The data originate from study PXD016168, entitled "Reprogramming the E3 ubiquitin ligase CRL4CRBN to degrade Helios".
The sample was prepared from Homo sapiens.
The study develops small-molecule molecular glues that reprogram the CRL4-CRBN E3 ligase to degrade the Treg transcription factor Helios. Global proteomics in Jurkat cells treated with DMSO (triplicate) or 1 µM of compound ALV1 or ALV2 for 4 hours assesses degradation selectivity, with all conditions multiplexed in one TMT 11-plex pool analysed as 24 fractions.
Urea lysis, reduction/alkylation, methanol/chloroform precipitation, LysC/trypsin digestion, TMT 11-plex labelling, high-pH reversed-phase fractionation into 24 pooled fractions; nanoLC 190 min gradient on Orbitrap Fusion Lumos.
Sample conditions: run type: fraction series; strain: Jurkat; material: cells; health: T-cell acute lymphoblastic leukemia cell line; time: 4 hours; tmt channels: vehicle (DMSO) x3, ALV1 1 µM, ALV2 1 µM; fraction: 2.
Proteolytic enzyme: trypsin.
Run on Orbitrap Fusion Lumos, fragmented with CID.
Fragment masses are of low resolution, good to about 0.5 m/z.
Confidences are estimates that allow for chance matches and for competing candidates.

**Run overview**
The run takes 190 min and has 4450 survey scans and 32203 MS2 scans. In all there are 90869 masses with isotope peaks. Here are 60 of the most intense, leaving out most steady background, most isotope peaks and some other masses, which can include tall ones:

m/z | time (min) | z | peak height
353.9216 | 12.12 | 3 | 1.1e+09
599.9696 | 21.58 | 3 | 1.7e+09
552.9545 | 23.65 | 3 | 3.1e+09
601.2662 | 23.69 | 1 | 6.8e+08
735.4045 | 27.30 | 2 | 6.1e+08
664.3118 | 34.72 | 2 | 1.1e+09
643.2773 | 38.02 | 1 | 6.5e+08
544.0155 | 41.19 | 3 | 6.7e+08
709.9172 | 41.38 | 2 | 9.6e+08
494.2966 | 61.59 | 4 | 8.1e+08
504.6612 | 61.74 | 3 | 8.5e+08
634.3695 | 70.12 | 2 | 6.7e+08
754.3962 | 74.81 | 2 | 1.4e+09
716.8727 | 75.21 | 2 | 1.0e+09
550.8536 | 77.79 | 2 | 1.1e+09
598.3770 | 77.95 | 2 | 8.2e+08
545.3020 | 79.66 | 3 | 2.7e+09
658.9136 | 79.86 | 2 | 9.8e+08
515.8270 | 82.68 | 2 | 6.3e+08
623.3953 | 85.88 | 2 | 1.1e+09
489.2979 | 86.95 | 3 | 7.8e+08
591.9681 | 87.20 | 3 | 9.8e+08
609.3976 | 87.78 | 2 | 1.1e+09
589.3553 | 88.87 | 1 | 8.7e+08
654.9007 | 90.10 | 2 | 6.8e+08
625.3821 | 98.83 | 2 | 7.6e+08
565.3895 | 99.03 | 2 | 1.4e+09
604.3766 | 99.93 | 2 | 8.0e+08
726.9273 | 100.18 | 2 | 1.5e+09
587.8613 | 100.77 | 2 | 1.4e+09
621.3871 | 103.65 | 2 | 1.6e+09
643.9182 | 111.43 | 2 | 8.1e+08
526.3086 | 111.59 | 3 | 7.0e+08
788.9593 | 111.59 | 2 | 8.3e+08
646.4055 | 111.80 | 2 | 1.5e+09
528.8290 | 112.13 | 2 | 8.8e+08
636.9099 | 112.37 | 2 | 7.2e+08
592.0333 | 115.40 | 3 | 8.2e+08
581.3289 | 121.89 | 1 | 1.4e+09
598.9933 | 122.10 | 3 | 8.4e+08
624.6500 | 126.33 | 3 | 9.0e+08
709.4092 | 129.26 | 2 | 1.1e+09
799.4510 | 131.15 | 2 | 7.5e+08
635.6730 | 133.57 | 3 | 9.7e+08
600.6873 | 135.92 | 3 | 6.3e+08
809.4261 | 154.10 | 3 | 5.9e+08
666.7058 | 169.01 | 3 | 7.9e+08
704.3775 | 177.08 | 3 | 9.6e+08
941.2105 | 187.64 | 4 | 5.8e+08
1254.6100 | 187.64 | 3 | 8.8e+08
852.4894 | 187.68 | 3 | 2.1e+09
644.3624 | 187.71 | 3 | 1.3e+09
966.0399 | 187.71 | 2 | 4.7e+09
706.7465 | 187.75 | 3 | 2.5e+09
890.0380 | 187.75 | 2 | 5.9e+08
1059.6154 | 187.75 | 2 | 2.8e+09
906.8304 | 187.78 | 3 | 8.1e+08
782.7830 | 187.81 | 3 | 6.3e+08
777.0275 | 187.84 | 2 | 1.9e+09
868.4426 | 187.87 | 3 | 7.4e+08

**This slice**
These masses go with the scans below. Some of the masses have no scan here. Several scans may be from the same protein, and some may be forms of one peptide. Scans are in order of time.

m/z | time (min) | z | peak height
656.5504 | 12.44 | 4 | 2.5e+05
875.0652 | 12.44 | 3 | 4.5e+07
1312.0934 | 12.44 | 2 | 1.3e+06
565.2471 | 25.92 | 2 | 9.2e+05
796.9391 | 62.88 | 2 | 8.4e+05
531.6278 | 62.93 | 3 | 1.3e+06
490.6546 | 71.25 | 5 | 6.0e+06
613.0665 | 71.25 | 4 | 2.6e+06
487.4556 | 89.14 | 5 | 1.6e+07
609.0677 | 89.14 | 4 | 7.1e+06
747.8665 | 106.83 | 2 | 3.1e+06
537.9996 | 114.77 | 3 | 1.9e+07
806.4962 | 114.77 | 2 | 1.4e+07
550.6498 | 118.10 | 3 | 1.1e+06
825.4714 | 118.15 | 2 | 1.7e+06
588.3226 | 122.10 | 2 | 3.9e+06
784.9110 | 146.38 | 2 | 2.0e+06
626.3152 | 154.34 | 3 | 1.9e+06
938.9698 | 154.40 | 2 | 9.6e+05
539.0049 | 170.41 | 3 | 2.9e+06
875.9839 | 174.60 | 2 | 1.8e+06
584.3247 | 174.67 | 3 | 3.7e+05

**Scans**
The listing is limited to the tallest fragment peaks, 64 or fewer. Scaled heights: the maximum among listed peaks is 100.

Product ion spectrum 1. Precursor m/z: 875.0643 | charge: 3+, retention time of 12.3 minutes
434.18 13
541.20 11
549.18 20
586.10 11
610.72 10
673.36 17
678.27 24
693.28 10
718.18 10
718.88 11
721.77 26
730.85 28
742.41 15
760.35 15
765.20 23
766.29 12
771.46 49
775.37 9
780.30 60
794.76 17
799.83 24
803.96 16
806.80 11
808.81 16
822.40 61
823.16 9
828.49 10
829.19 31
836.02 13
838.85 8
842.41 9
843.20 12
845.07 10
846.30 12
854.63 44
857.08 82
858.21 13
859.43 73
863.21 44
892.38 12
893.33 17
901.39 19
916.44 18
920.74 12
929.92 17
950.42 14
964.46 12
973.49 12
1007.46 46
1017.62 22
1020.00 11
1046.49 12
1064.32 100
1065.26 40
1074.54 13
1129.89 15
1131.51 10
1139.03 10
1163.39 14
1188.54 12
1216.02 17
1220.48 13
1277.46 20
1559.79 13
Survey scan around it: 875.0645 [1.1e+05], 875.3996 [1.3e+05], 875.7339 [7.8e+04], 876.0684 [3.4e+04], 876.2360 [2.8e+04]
Fragment annotation:
| m/z | ion |
|---|---|
| 1064.32 | y12 |
| 857.08 | b22-H2O 2+ |
| 859.43 | b9 |
| 822.40 | y8 |
| 780.30 | b19 2+ |
| 771.46 | b19-H2O 2+ |
| 1007.46 | y11 |
| 854.63 | y21 2+ |
| 1065.26 | y12 isotope |
| 730.85 | b18 2+ |
| 678.27 | y6 |
| 765.20 | y7 |
| 1017.62 | b11 |
| 549.18 | y5 |
| 1277.46 | y15 |
| 901.39 | b23 2+ |
| 916.44 | b10 |
| 1216.02 | b30-H2O 2+ |
| 929.92 | b24 2+ |
| 673.36 | b7 |
| 893.33 | y9 |
| 808.81 | b20 2+ |
| 803.96 | y20 2+ |
| 760.35 | b8 |
| 742.41 | b8-H2O |
| 1163.39 | y13 |
| 950.42 | y10 |
| 434.18 | y4 |
| 1559.79 | b19 |
| 1074.54 | b12 |
| 1220.48 | y14 |
| 766.29 | y7 isotope |
| 964.46 | b25-H2O 2+ |
| 973.49 | b25 2+ |
| 1046.49 | y12-H2O or a12 |
| 892.38 | b23-H2O 2+ |
| 1188.54 | b14 |
| 586.10 | b6 |
| 718.18 | y17 2+ |
| 828.49 | b21-H2O 2+ |
| 1131.51 | b13 |
| 610.72 | y14 2+ |
| 1139.03 | b28 2+ |
| 775.37 | y19 2+ |
Possible peptides:
1) [+229.1629]-GGGAGGSSVGTGGGGTGGVGGGAGSEDSGDR	0.99

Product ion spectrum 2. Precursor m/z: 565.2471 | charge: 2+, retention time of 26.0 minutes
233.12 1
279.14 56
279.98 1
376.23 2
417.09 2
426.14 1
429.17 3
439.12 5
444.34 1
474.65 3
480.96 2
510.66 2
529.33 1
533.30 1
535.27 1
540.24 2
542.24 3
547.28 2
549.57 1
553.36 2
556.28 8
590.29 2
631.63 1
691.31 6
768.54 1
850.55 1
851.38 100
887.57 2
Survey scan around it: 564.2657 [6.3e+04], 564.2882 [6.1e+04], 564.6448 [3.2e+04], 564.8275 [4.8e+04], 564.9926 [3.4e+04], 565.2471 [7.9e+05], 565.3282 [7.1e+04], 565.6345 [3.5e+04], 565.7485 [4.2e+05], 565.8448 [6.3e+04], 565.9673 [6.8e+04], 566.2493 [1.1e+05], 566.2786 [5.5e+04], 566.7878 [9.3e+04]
Fragment annotation:
| m/z | ion |
|---|---|
| 851.38 | b5 |
| 279.14 | y2 |
| 556.28 | precursor-H2O 2+ |
| 691.31 | b4 |
| 439.12 | y3 |
| 590.29 | b3 |
Possible peptides:
1) [+229.1629]-EAC[+57.0215]TC[+57.0215]PY	0.90

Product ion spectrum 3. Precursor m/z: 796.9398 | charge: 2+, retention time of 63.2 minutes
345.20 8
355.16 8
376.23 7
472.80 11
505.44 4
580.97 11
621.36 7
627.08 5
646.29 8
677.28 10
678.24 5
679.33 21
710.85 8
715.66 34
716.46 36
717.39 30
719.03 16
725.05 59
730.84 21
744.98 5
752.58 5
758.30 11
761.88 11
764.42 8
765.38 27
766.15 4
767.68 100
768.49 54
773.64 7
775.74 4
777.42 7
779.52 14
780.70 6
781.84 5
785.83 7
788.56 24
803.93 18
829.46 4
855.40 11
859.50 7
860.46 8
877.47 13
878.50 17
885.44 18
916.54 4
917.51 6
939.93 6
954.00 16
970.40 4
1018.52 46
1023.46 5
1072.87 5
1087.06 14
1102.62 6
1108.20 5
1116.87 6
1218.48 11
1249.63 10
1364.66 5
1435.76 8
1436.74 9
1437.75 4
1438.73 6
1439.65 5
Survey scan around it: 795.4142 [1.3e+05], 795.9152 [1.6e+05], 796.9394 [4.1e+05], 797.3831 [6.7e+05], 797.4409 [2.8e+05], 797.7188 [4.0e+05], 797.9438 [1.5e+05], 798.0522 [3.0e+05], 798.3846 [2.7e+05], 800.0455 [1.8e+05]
Fragment annotation:
| m/z | ion |
|---|---|
| 716.46 | y4 |
| 877.47 | b6 |
| 677.28 | b4 |
| 764.42 | b5 |
| 860.46 | b6-NH3 |
| 345.20 | b1 |
| 376.23 | y1 |
| 859.50 | b6-H2O |
| 678.24 | b4 isotope |
| 829.46 | y5 |
| 505.44 | y2 |
| 916.54 | y6 |
Possible peptides:
1) [+229.1629]-DFGQSLPNEK[+229.1629]	0.90

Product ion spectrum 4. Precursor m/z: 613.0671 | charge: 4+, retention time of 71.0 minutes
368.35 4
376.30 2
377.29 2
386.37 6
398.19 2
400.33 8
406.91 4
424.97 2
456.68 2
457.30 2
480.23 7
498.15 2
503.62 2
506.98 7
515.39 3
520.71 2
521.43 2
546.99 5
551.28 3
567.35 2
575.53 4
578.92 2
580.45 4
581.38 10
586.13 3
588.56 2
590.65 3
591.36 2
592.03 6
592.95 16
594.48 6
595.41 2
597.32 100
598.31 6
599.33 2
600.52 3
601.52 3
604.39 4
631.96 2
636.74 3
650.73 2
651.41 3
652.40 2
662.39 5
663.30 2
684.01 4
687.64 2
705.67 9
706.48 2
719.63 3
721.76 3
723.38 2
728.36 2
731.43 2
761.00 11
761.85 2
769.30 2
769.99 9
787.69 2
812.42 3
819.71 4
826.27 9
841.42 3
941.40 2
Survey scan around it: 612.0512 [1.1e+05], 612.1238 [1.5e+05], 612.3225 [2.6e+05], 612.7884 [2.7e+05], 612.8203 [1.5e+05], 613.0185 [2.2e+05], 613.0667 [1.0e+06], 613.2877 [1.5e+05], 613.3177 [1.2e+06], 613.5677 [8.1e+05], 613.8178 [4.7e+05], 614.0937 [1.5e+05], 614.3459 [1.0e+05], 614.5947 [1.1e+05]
Fragment annotation:
| m/z | ion |
|---|---|
| 826.27 | y13 2+ |
| 705.67 | y11 2+ |
| 400.33 | b5 2+ |
| 662.39 | b4 |
| 575.53 | y9 2+ |
| 515.39 | y4 |
| 812.42 | y6 |
| 631.96 | y10 2+ |
| 663.30 | b4 isotope |
Possible peptides:
1) [+229.1629]-M[+15.9949]VADHLQFLHAEC[+57.0215]HNIIR	0.99

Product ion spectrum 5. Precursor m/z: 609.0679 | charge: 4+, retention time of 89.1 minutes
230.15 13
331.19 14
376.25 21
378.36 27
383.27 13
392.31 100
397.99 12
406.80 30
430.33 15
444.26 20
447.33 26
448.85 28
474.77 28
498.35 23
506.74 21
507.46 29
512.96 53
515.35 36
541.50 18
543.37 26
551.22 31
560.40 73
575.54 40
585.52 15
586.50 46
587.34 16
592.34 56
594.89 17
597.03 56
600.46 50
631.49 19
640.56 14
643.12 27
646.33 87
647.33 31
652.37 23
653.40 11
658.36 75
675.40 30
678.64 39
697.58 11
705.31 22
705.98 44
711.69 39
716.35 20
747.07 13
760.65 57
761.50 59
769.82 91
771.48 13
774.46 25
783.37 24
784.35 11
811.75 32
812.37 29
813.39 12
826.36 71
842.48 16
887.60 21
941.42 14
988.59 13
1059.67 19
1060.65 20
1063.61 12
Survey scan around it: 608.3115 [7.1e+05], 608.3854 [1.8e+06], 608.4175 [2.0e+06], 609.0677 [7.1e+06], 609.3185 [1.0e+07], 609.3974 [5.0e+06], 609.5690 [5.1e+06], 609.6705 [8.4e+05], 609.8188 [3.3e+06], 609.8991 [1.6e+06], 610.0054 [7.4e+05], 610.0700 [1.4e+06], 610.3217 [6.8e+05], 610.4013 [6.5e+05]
Against scan 4, this peptide measures about 16.00 Da lighter. Shared peaks include that scan's y4, y6, y9 2+, y11 2+ and y13 2+. Moved by the same mass, divided by the ion's charge: that scan's b4 to 646.33, b5 2+ to 392.31.
Fragment annotation:
| m/z | ion |
|---|---|
| 392.31 | b5 2+ |
| 769.82 | y12 2+ |
| 646.33 | b4 |
| 826.36 | y13 2+ |
| 597.03 | y14 3+ |
| 512.96 | b7 2+ |
| 586.50 | b8 2+ |
| 575.54 | y9 2+ |
| 678.64 | b15 3+ |
| 711.69 | b10 2+ |
| 515.35 | y4 |
| 811.75 | b12 2+ |
| 551.22 | y13 3+ |
| 647.33 | b4 isotope |
| 406.80 | y6 2+ |
| 812.37 | y6 |
| 448.85 | b6 2+ |
| 474.77 | b10 3+ |
| 643.12 | b9 2+ |
| 783.37 | b5 |
| 652.37 | y5 |
| 705.31 | y11 2+ |
| 506.74 | y8 2+ |
| 716.35 | b16 3+ |
| 541.50 | b12 3+ |
| 594.89 | b13 3+ |
| 640.56 | b14 3+ |
| 941.42 | y7 |
| 383.27 | y3-H2O or b5-H2O 2+ |
| 747.07 | b11 2+ |
| 813.39 | y6 isotope |
| 784.35 | b5 isotope |
| 653.40 | y5 isotope |
Possible peptides:
1) [+229.1629]-MVADHLQFLHAEC[+57.0215]HNIIR	0.99

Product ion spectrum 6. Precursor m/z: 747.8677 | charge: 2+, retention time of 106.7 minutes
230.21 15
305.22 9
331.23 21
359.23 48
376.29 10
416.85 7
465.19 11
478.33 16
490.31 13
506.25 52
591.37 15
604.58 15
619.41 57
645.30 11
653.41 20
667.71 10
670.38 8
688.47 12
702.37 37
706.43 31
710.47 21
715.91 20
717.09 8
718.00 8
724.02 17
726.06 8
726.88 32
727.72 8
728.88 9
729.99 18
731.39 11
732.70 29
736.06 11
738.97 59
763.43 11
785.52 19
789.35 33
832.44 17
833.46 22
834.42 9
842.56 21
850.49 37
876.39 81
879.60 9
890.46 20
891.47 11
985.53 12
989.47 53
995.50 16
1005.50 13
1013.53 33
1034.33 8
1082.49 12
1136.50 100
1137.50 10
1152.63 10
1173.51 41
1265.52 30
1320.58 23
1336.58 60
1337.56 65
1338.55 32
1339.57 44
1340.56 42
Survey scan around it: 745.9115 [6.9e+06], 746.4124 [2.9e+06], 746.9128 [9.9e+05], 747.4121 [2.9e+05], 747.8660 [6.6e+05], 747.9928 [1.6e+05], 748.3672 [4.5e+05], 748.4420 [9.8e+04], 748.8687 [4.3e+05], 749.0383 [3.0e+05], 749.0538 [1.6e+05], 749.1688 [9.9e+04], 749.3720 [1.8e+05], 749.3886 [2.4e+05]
Fragment annotation:
| m/z | ion |
|---|---|
| 1136.50 | y9 |
| 876.39 | y7 |
| 738.97 | precursor-H2O 2+ |
| 619.41 | b3 |
| 989.47 | y8 |
| 506.25 | b2 |
| 359.23 | b1 |
| 1173.51 | b8 |
| 850.49 | b6 |
| 1013.53 | b7 |
| 789.35 | y6 |
| 706.43 | b4 |
| 1320.58 | b9 |
| 331.23 | a1 |
| 832.44 | b6-H2O |
| 478.33 | a2 |
| 995.50 | b7-H2O |
| 591.37 | a3 |
| 985.53 | a7 |
| 688.47 | b4-H2O |
| 465.19 | y3-NH3 |
| 763.43 | b5 |
| 645.30 | y4 |
| 1137.50 | y9 isotope |
| 305.22 | y2-NH3 |
Possible peptides:
1) [+229.1629]-EFLSGSYC[+57.0215]FR	0.99

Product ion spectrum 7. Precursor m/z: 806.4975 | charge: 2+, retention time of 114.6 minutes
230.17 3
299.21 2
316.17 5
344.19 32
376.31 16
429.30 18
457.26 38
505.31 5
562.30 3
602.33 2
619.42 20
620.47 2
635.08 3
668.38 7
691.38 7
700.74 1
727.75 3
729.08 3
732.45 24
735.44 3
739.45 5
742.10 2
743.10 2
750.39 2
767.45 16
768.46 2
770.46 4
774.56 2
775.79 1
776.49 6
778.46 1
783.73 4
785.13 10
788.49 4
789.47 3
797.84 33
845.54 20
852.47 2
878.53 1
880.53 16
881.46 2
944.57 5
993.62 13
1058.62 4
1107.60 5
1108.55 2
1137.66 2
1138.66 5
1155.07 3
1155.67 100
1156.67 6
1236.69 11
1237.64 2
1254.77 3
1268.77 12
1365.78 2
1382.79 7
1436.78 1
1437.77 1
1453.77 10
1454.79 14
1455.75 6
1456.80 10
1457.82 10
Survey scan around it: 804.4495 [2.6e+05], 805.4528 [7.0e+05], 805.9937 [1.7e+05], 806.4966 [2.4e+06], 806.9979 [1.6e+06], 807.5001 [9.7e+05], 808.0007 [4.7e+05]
Fragment annotation:
| m/z | ion |
|---|---|
| 1155.67 | y8 |
| 457.26 | b2 |
| 797.84 | precursor-H2O 2+ |
| 344.19 | b1 |
| 732.45 | y4 |
| 845.54 | y5 |
| 619.42 | y3 |
| 429.30 | a2 |
| 880.53 | b6 |
| 767.45 | b5 |
| 376.31 | y1 |
| 993.62 | b7 |
| 1268.77 | y9 |
| 1236.69 | b9 |
| 668.38 | b4 |
| 1156.67 | y8 isotope |
| 944.57 | y6 |
| 505.31 | y2 |
| 1107.60 | b8 |
| 739.45 | a5 |
| 316.17 | a1 |
| 1138.66 | y8-NH3 |
| 1058.62 | y7 |
| 635.08 | y9 2+ |
| 768.46 | b5 isotope |
| 1137.66 | y8-H2O |
| 620.47 | y3 isotope |
| 1108.55 | b8 isotope |
| 750.39 | b5-NH3 |
| 1237.64 | b9 isotope |
| 881.46 | b6 isotope |
| 602.33 | y3-NH3 |
Possible peptides:
1) [+229.1629]-NLPNVIINEK[+229.1629]	0.99

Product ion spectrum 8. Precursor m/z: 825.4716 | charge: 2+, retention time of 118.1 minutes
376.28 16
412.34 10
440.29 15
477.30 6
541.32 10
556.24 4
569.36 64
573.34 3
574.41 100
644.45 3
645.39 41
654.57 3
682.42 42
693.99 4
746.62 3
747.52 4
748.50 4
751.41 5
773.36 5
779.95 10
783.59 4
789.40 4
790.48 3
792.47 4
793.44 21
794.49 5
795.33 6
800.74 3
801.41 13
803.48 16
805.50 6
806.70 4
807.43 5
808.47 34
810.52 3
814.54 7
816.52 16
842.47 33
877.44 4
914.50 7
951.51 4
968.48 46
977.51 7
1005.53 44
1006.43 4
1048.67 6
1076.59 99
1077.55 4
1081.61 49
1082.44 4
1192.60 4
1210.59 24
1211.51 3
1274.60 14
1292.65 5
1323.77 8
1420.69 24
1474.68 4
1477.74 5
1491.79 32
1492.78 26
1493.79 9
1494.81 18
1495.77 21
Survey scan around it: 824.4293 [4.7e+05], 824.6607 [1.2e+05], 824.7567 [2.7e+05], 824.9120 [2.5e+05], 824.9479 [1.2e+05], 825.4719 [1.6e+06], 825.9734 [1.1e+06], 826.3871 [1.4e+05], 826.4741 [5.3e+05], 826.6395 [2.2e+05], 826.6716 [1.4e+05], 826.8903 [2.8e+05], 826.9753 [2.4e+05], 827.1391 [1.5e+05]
Fragment annotation:
| m/z | ion |
|---|---|
| 574.41 | y3 |
| 1076.59 | b7 |
| 569.36 | b3 |
| 1081.61 | y7 |
| 968.48 | y6 |
| 1005.53 | b6 |
| 682.42 | b4 |
| 645.39 | y4 |
| 808.47 | y5 |
| 842.47 | b5 |
| 1210.59 | y8 |
| 376.28 | y1 |
| 816.52 | precursor-H2O 2+ |
| 440.29 | b2 |
| 1274.60 | b9 |
| 412.34 | a2 |
| 541.32 | a3 |
| 1323.77 | y9 |
| 814.54 | a5 |
| 977.51 | a6 |
| 1048.67 | a7 |
| 477.30 | y2 |
| 1077.55 | b7 isotope |
| 951.51 | y6-NH3 |
| 1006.43 | b6 isotope |
| 1192.60 | y8-H2O |
| 1082.44 | y7 isotope |
| 654.57 | a4 |
| 1211.51 | y8 isotope |
Possible peptides:
1) [+229.1629]-PLELC[+57.0215]YAPTK[+229.1629]	0.99

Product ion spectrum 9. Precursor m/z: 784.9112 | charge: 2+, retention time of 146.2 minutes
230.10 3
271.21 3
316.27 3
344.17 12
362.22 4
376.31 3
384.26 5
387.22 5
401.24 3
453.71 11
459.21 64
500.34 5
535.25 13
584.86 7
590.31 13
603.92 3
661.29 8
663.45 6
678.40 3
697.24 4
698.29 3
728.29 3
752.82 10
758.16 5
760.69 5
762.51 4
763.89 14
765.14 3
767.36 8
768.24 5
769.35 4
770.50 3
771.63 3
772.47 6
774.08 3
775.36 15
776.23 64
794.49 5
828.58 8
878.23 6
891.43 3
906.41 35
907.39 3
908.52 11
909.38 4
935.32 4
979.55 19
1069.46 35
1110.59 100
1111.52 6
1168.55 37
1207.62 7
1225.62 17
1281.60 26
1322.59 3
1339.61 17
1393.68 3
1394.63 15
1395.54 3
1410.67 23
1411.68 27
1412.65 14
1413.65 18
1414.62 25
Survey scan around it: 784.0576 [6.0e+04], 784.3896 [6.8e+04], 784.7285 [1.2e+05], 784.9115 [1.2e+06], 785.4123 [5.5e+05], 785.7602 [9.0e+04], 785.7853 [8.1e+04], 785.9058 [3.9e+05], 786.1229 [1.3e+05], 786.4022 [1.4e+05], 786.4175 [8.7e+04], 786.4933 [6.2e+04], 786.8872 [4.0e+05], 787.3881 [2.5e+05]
Fragment annotation:
| m/z | ion |
|---|---|
| 1110.59 | y9 |
| 459.21 | b2 |
| 776.23 | precursor-H2O 2+ |
| 1168.55 | b8 |
| 906.41 | b6 |
| 1069.46 | b7 |
| 1281.60 | b9 |
| 979.55 | y8 |
| 1225.62 | y10 |
| 1394.63 | b10 |
| 775.36 | b5 |
| 590.31 | b3 |
| 344.17 | b1 |
| 908.52 | y7 |
| 661.29 | b4 |
| 1207.62 | y10-H2O |
| 663.45 | y5 |
| 1111.52 | y9 isotope |
| 384.26 | y3-NH3 |
| 500.34 | y4 |
| 794.49 | y6 |
| 909.38 | y7 isotope |
| 907.39 | b6 isotope |
| 271.21 | y2-NH3 |
| 1395.54 | b10 isotope |
| 401.24 | y3 |
| 316.27 | a1 |
| 891.43 | y7-NH3 |
Possible peptides:
1) [+229.1629]-NDMANMYVLLR	0.99

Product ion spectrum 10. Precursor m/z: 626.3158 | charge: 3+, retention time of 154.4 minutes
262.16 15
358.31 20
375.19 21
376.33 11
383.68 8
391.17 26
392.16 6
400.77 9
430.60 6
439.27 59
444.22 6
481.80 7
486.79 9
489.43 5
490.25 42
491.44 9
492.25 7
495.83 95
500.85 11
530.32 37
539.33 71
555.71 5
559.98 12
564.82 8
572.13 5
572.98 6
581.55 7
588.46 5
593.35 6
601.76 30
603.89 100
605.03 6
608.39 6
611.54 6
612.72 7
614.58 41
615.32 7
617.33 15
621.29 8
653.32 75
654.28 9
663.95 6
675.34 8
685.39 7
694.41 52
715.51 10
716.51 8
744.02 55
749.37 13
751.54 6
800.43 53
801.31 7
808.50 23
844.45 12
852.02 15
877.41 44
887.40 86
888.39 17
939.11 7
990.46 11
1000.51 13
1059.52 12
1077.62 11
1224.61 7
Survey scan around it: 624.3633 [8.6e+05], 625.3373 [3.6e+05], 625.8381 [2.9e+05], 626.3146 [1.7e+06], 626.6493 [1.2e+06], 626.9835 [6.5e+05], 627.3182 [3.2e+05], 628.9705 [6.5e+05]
Fragment annotation:
| m/z | ion |
|---|---|
| 603.89 | b8-H2O 2+ |
| 495.83 | b6 2+ |
| 887.40 | y7 |
| 653.32 | y5 |
| 539.33 | b7 2+ |
| 439.27 | b5 2+ |
| 744.02 | b10 2+ |
| 800.43 | y6 |
| 694.41 | b9 2+ |
| 877.41 | b5 |
| 490.25 | y4 |
| 530.32 | b7-H2O 2+ |
| 391.17 | y3 |
| 808.50 | b11 2+ |
| 375.19 | b4 2+ |
| 888.39 | y7 isotope |
| 852.02 | b12 2+ |
| 262.16 | y2 |
| 1000.51 | y8 |
| 749.37 | b4 |
| 1059.52 | b7-H2O |
| 1077.62 | b7 |
| 990.46 | b6 |
| 500.85 | y8 2+ |
| 400.77 | y6 2+ |
| 486.79 | b6-H2O 2+ |
| 491.44 | y4 isotope |
| 654.28 | y5 isotope |
| 621.29 | b3 |
| 564.82 | y9 2+ |
| 1224.61 | b8 |
| 801.31 | y6 isotope |
| 612.72 | b8 2+ |
| 593.35 | a3 |
| 444.22 | y7 2+ |
| 392.16 | y3 isotope |
Possible peptides:
1) [+229.1629]-DFEQQLSFYVESR	0.99

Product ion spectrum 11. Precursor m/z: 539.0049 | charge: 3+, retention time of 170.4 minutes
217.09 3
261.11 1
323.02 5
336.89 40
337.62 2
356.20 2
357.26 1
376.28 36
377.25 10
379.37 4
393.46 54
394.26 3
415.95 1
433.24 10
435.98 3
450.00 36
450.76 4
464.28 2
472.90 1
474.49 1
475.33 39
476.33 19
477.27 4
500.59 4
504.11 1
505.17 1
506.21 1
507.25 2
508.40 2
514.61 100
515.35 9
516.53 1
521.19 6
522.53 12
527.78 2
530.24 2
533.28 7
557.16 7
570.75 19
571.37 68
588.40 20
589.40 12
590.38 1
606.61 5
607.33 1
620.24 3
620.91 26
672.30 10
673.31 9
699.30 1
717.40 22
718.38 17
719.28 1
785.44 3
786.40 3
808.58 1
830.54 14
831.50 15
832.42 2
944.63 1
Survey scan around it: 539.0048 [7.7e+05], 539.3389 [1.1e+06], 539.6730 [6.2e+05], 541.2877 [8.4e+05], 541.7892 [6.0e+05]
Fragment annotation:
| m/z | ion |
|---|---|
| 514.61 | b7 2+ |
| 393.46 | b5 2+ |
| 336.89 | b4 2+ |
| 475.33 | y2 |
| 376.28 | y1 |
| 450.00 | b6 2+ |
| 717.40 | y4 |
| 588.40 | y3 |
| 570.75 | b8 2+ |
| 830.54 | y5 |
| 672.30 | b4 |
| 377.25 | y1 isotope |
| 785.44 | b5 |
| 507.25 | a3 |
| 464.28 | b2 |
Possible peptides:
1) [+229.1629]-SFAHILELVK[+229.1629]	0.99

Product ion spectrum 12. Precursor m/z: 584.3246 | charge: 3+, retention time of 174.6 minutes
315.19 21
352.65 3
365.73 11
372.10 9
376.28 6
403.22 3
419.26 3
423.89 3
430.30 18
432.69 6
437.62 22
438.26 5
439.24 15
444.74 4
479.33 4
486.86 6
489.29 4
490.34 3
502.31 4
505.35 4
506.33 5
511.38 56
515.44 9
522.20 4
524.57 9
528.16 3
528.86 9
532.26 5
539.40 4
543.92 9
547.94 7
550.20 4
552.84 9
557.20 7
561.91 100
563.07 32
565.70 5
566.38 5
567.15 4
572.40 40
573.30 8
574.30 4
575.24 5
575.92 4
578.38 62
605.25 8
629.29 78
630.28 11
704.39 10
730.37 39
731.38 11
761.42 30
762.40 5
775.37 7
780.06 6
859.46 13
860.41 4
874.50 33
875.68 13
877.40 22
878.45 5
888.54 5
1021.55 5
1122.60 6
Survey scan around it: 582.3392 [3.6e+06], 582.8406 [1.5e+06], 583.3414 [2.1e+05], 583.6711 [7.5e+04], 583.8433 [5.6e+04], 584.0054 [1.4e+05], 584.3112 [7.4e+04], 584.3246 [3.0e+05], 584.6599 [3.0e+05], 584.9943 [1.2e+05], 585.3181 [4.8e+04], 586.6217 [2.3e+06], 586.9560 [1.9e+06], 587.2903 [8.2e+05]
Fragment annotation:
| m/z | ion |
|---|---|
| 561.91 | b8 2+ |
| 629.29 | y5 |
| 578.38 | precursor-H2O 3+ |
| 511.38 | b7 2+ |
| 730.37 | y6 |
| 874.50 | b6 |
| 761.42 | b5 |
| 877.40 | y7 |
| 437.62 | b6 2+ |
| 315.19 | a1 or y5 2+ |
| 430.30 | y7-H2O 2+ |
| 439.24 | y7 2+ |
| 875.68 | b6 isotope |
| 859.46 | y7-H2O |
| 630.28 | y5 isotope |
| 365.73 | y6 2+ |
| 704.39 | b4 |
| 515.44 | y9-H2O 2+ |
| 552.84 | b8-H2O 2+ |
| 524.57 | y9 2+ |
| 1122.60 | b8 |
| 1021.55 | b7 |
| 532.26 | y4 |
| 506.33 | b2 |
| 878.45 | y7 isotope |
| 762.40 | b5 isotope |
| 502.31 | b7-H2O 2+ |
| 403.22 | y3 |
Possible peptides:
1) [+229.1629]-IYPTGLFTPELDR	0.99

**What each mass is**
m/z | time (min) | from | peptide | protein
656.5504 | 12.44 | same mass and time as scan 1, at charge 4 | [+229.1629]-GGGAGGSSVGTGGGGTGGVGGGAGSEDSGDR | RING1
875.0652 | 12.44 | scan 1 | [+229.1629]-GGGAGGSSVGTGGGGTGGVGGGAGSEDSGDR | RING1
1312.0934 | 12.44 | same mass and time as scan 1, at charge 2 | [+229.1629]-GGGAGGSSVGTGGGGTGGVGGGAGSEDSGDR | RING1
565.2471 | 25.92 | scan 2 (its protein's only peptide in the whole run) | [+229.1629]-EAC[+57.0215]TC[+57.0215]PY | SP1 (rests on one peptide)
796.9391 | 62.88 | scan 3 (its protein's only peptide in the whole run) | [+229.1629]-DFGQSLPNEK[+229.1629] | CASP8 (or a close relative) (rests on one peptide)
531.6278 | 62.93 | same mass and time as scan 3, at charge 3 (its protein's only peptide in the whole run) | [+229.1629]-DFGQSLPNEK[+229.1629] | CASP8 (or a close relative) (rests on one peptide)
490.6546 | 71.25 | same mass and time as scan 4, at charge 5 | [+229.1629]-M[+15.9949]VADHLQFLHAEC[+57.0215]HNIIR | CUL2
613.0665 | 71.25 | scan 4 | [+229.1629]-M[+15.9949]VADHLQFLHAEC[+57.0215]HNIIR | CUL2
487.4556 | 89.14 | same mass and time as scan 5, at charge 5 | [+229.1629]-MVADHLQFLHAEC[+57.0215]HNIIR | CUL2
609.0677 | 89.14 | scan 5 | [+229.1629]-MVADHLQFLHAEC[+57.0215]HNIIR | CUL2
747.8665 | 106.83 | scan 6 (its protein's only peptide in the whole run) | [+229.1629]-EFLSGSYC[+57.0215]FR | ERLEC1 (rests on one peptide)
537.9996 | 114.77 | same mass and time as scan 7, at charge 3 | [+229.1629]-NLPNVIINEK[+229.1629] | UTP14A
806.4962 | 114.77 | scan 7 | [+229.1629]-NLPNVIINEK[+229.1629] | UTP14A
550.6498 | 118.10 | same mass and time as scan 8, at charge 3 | [+229.1629]-PLELC[+57.0215]YAPTK[+229.1629] | RING1
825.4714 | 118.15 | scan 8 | [+229.1629]-PLELC[+57.0215]YAPTK[+229.1629] | RING1
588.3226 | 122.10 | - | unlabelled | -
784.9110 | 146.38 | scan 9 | [+229.1629]-NDMANMYVLLR | CUL2
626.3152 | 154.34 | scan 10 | [+229.1629]-DFEQQLSFYVESR | VPS35L
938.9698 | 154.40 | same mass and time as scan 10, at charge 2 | [+229.1629]-DFEQQLSFYVESR | VPS35L
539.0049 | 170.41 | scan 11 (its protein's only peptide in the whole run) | [+229.1629]-SFAHILELVK[+229.1629] | JRK (rests on one peptide)
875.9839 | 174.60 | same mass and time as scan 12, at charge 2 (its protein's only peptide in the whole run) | [+229.1629]-IYPTGLFTPELDR | CYB5R4 (rests on one peptide)
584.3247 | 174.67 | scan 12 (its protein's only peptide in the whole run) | [+229.1629]-IYPTGLFTPELDR | CYB5R4 (rests on one peptide)

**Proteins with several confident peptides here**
- Scans 1 and 8: 2 peptides of E3 ubiquitin-protein ligase RING1 (RING1, Q06587). These scans cover residues 205-235 and 394-403 of its 406 residues.
- Scans 4, 5 and 9: 2 peptides of Cullin-2 (CUL2, Q13617). These scans cover residues 270-287 and 292-302 of its 745 residues.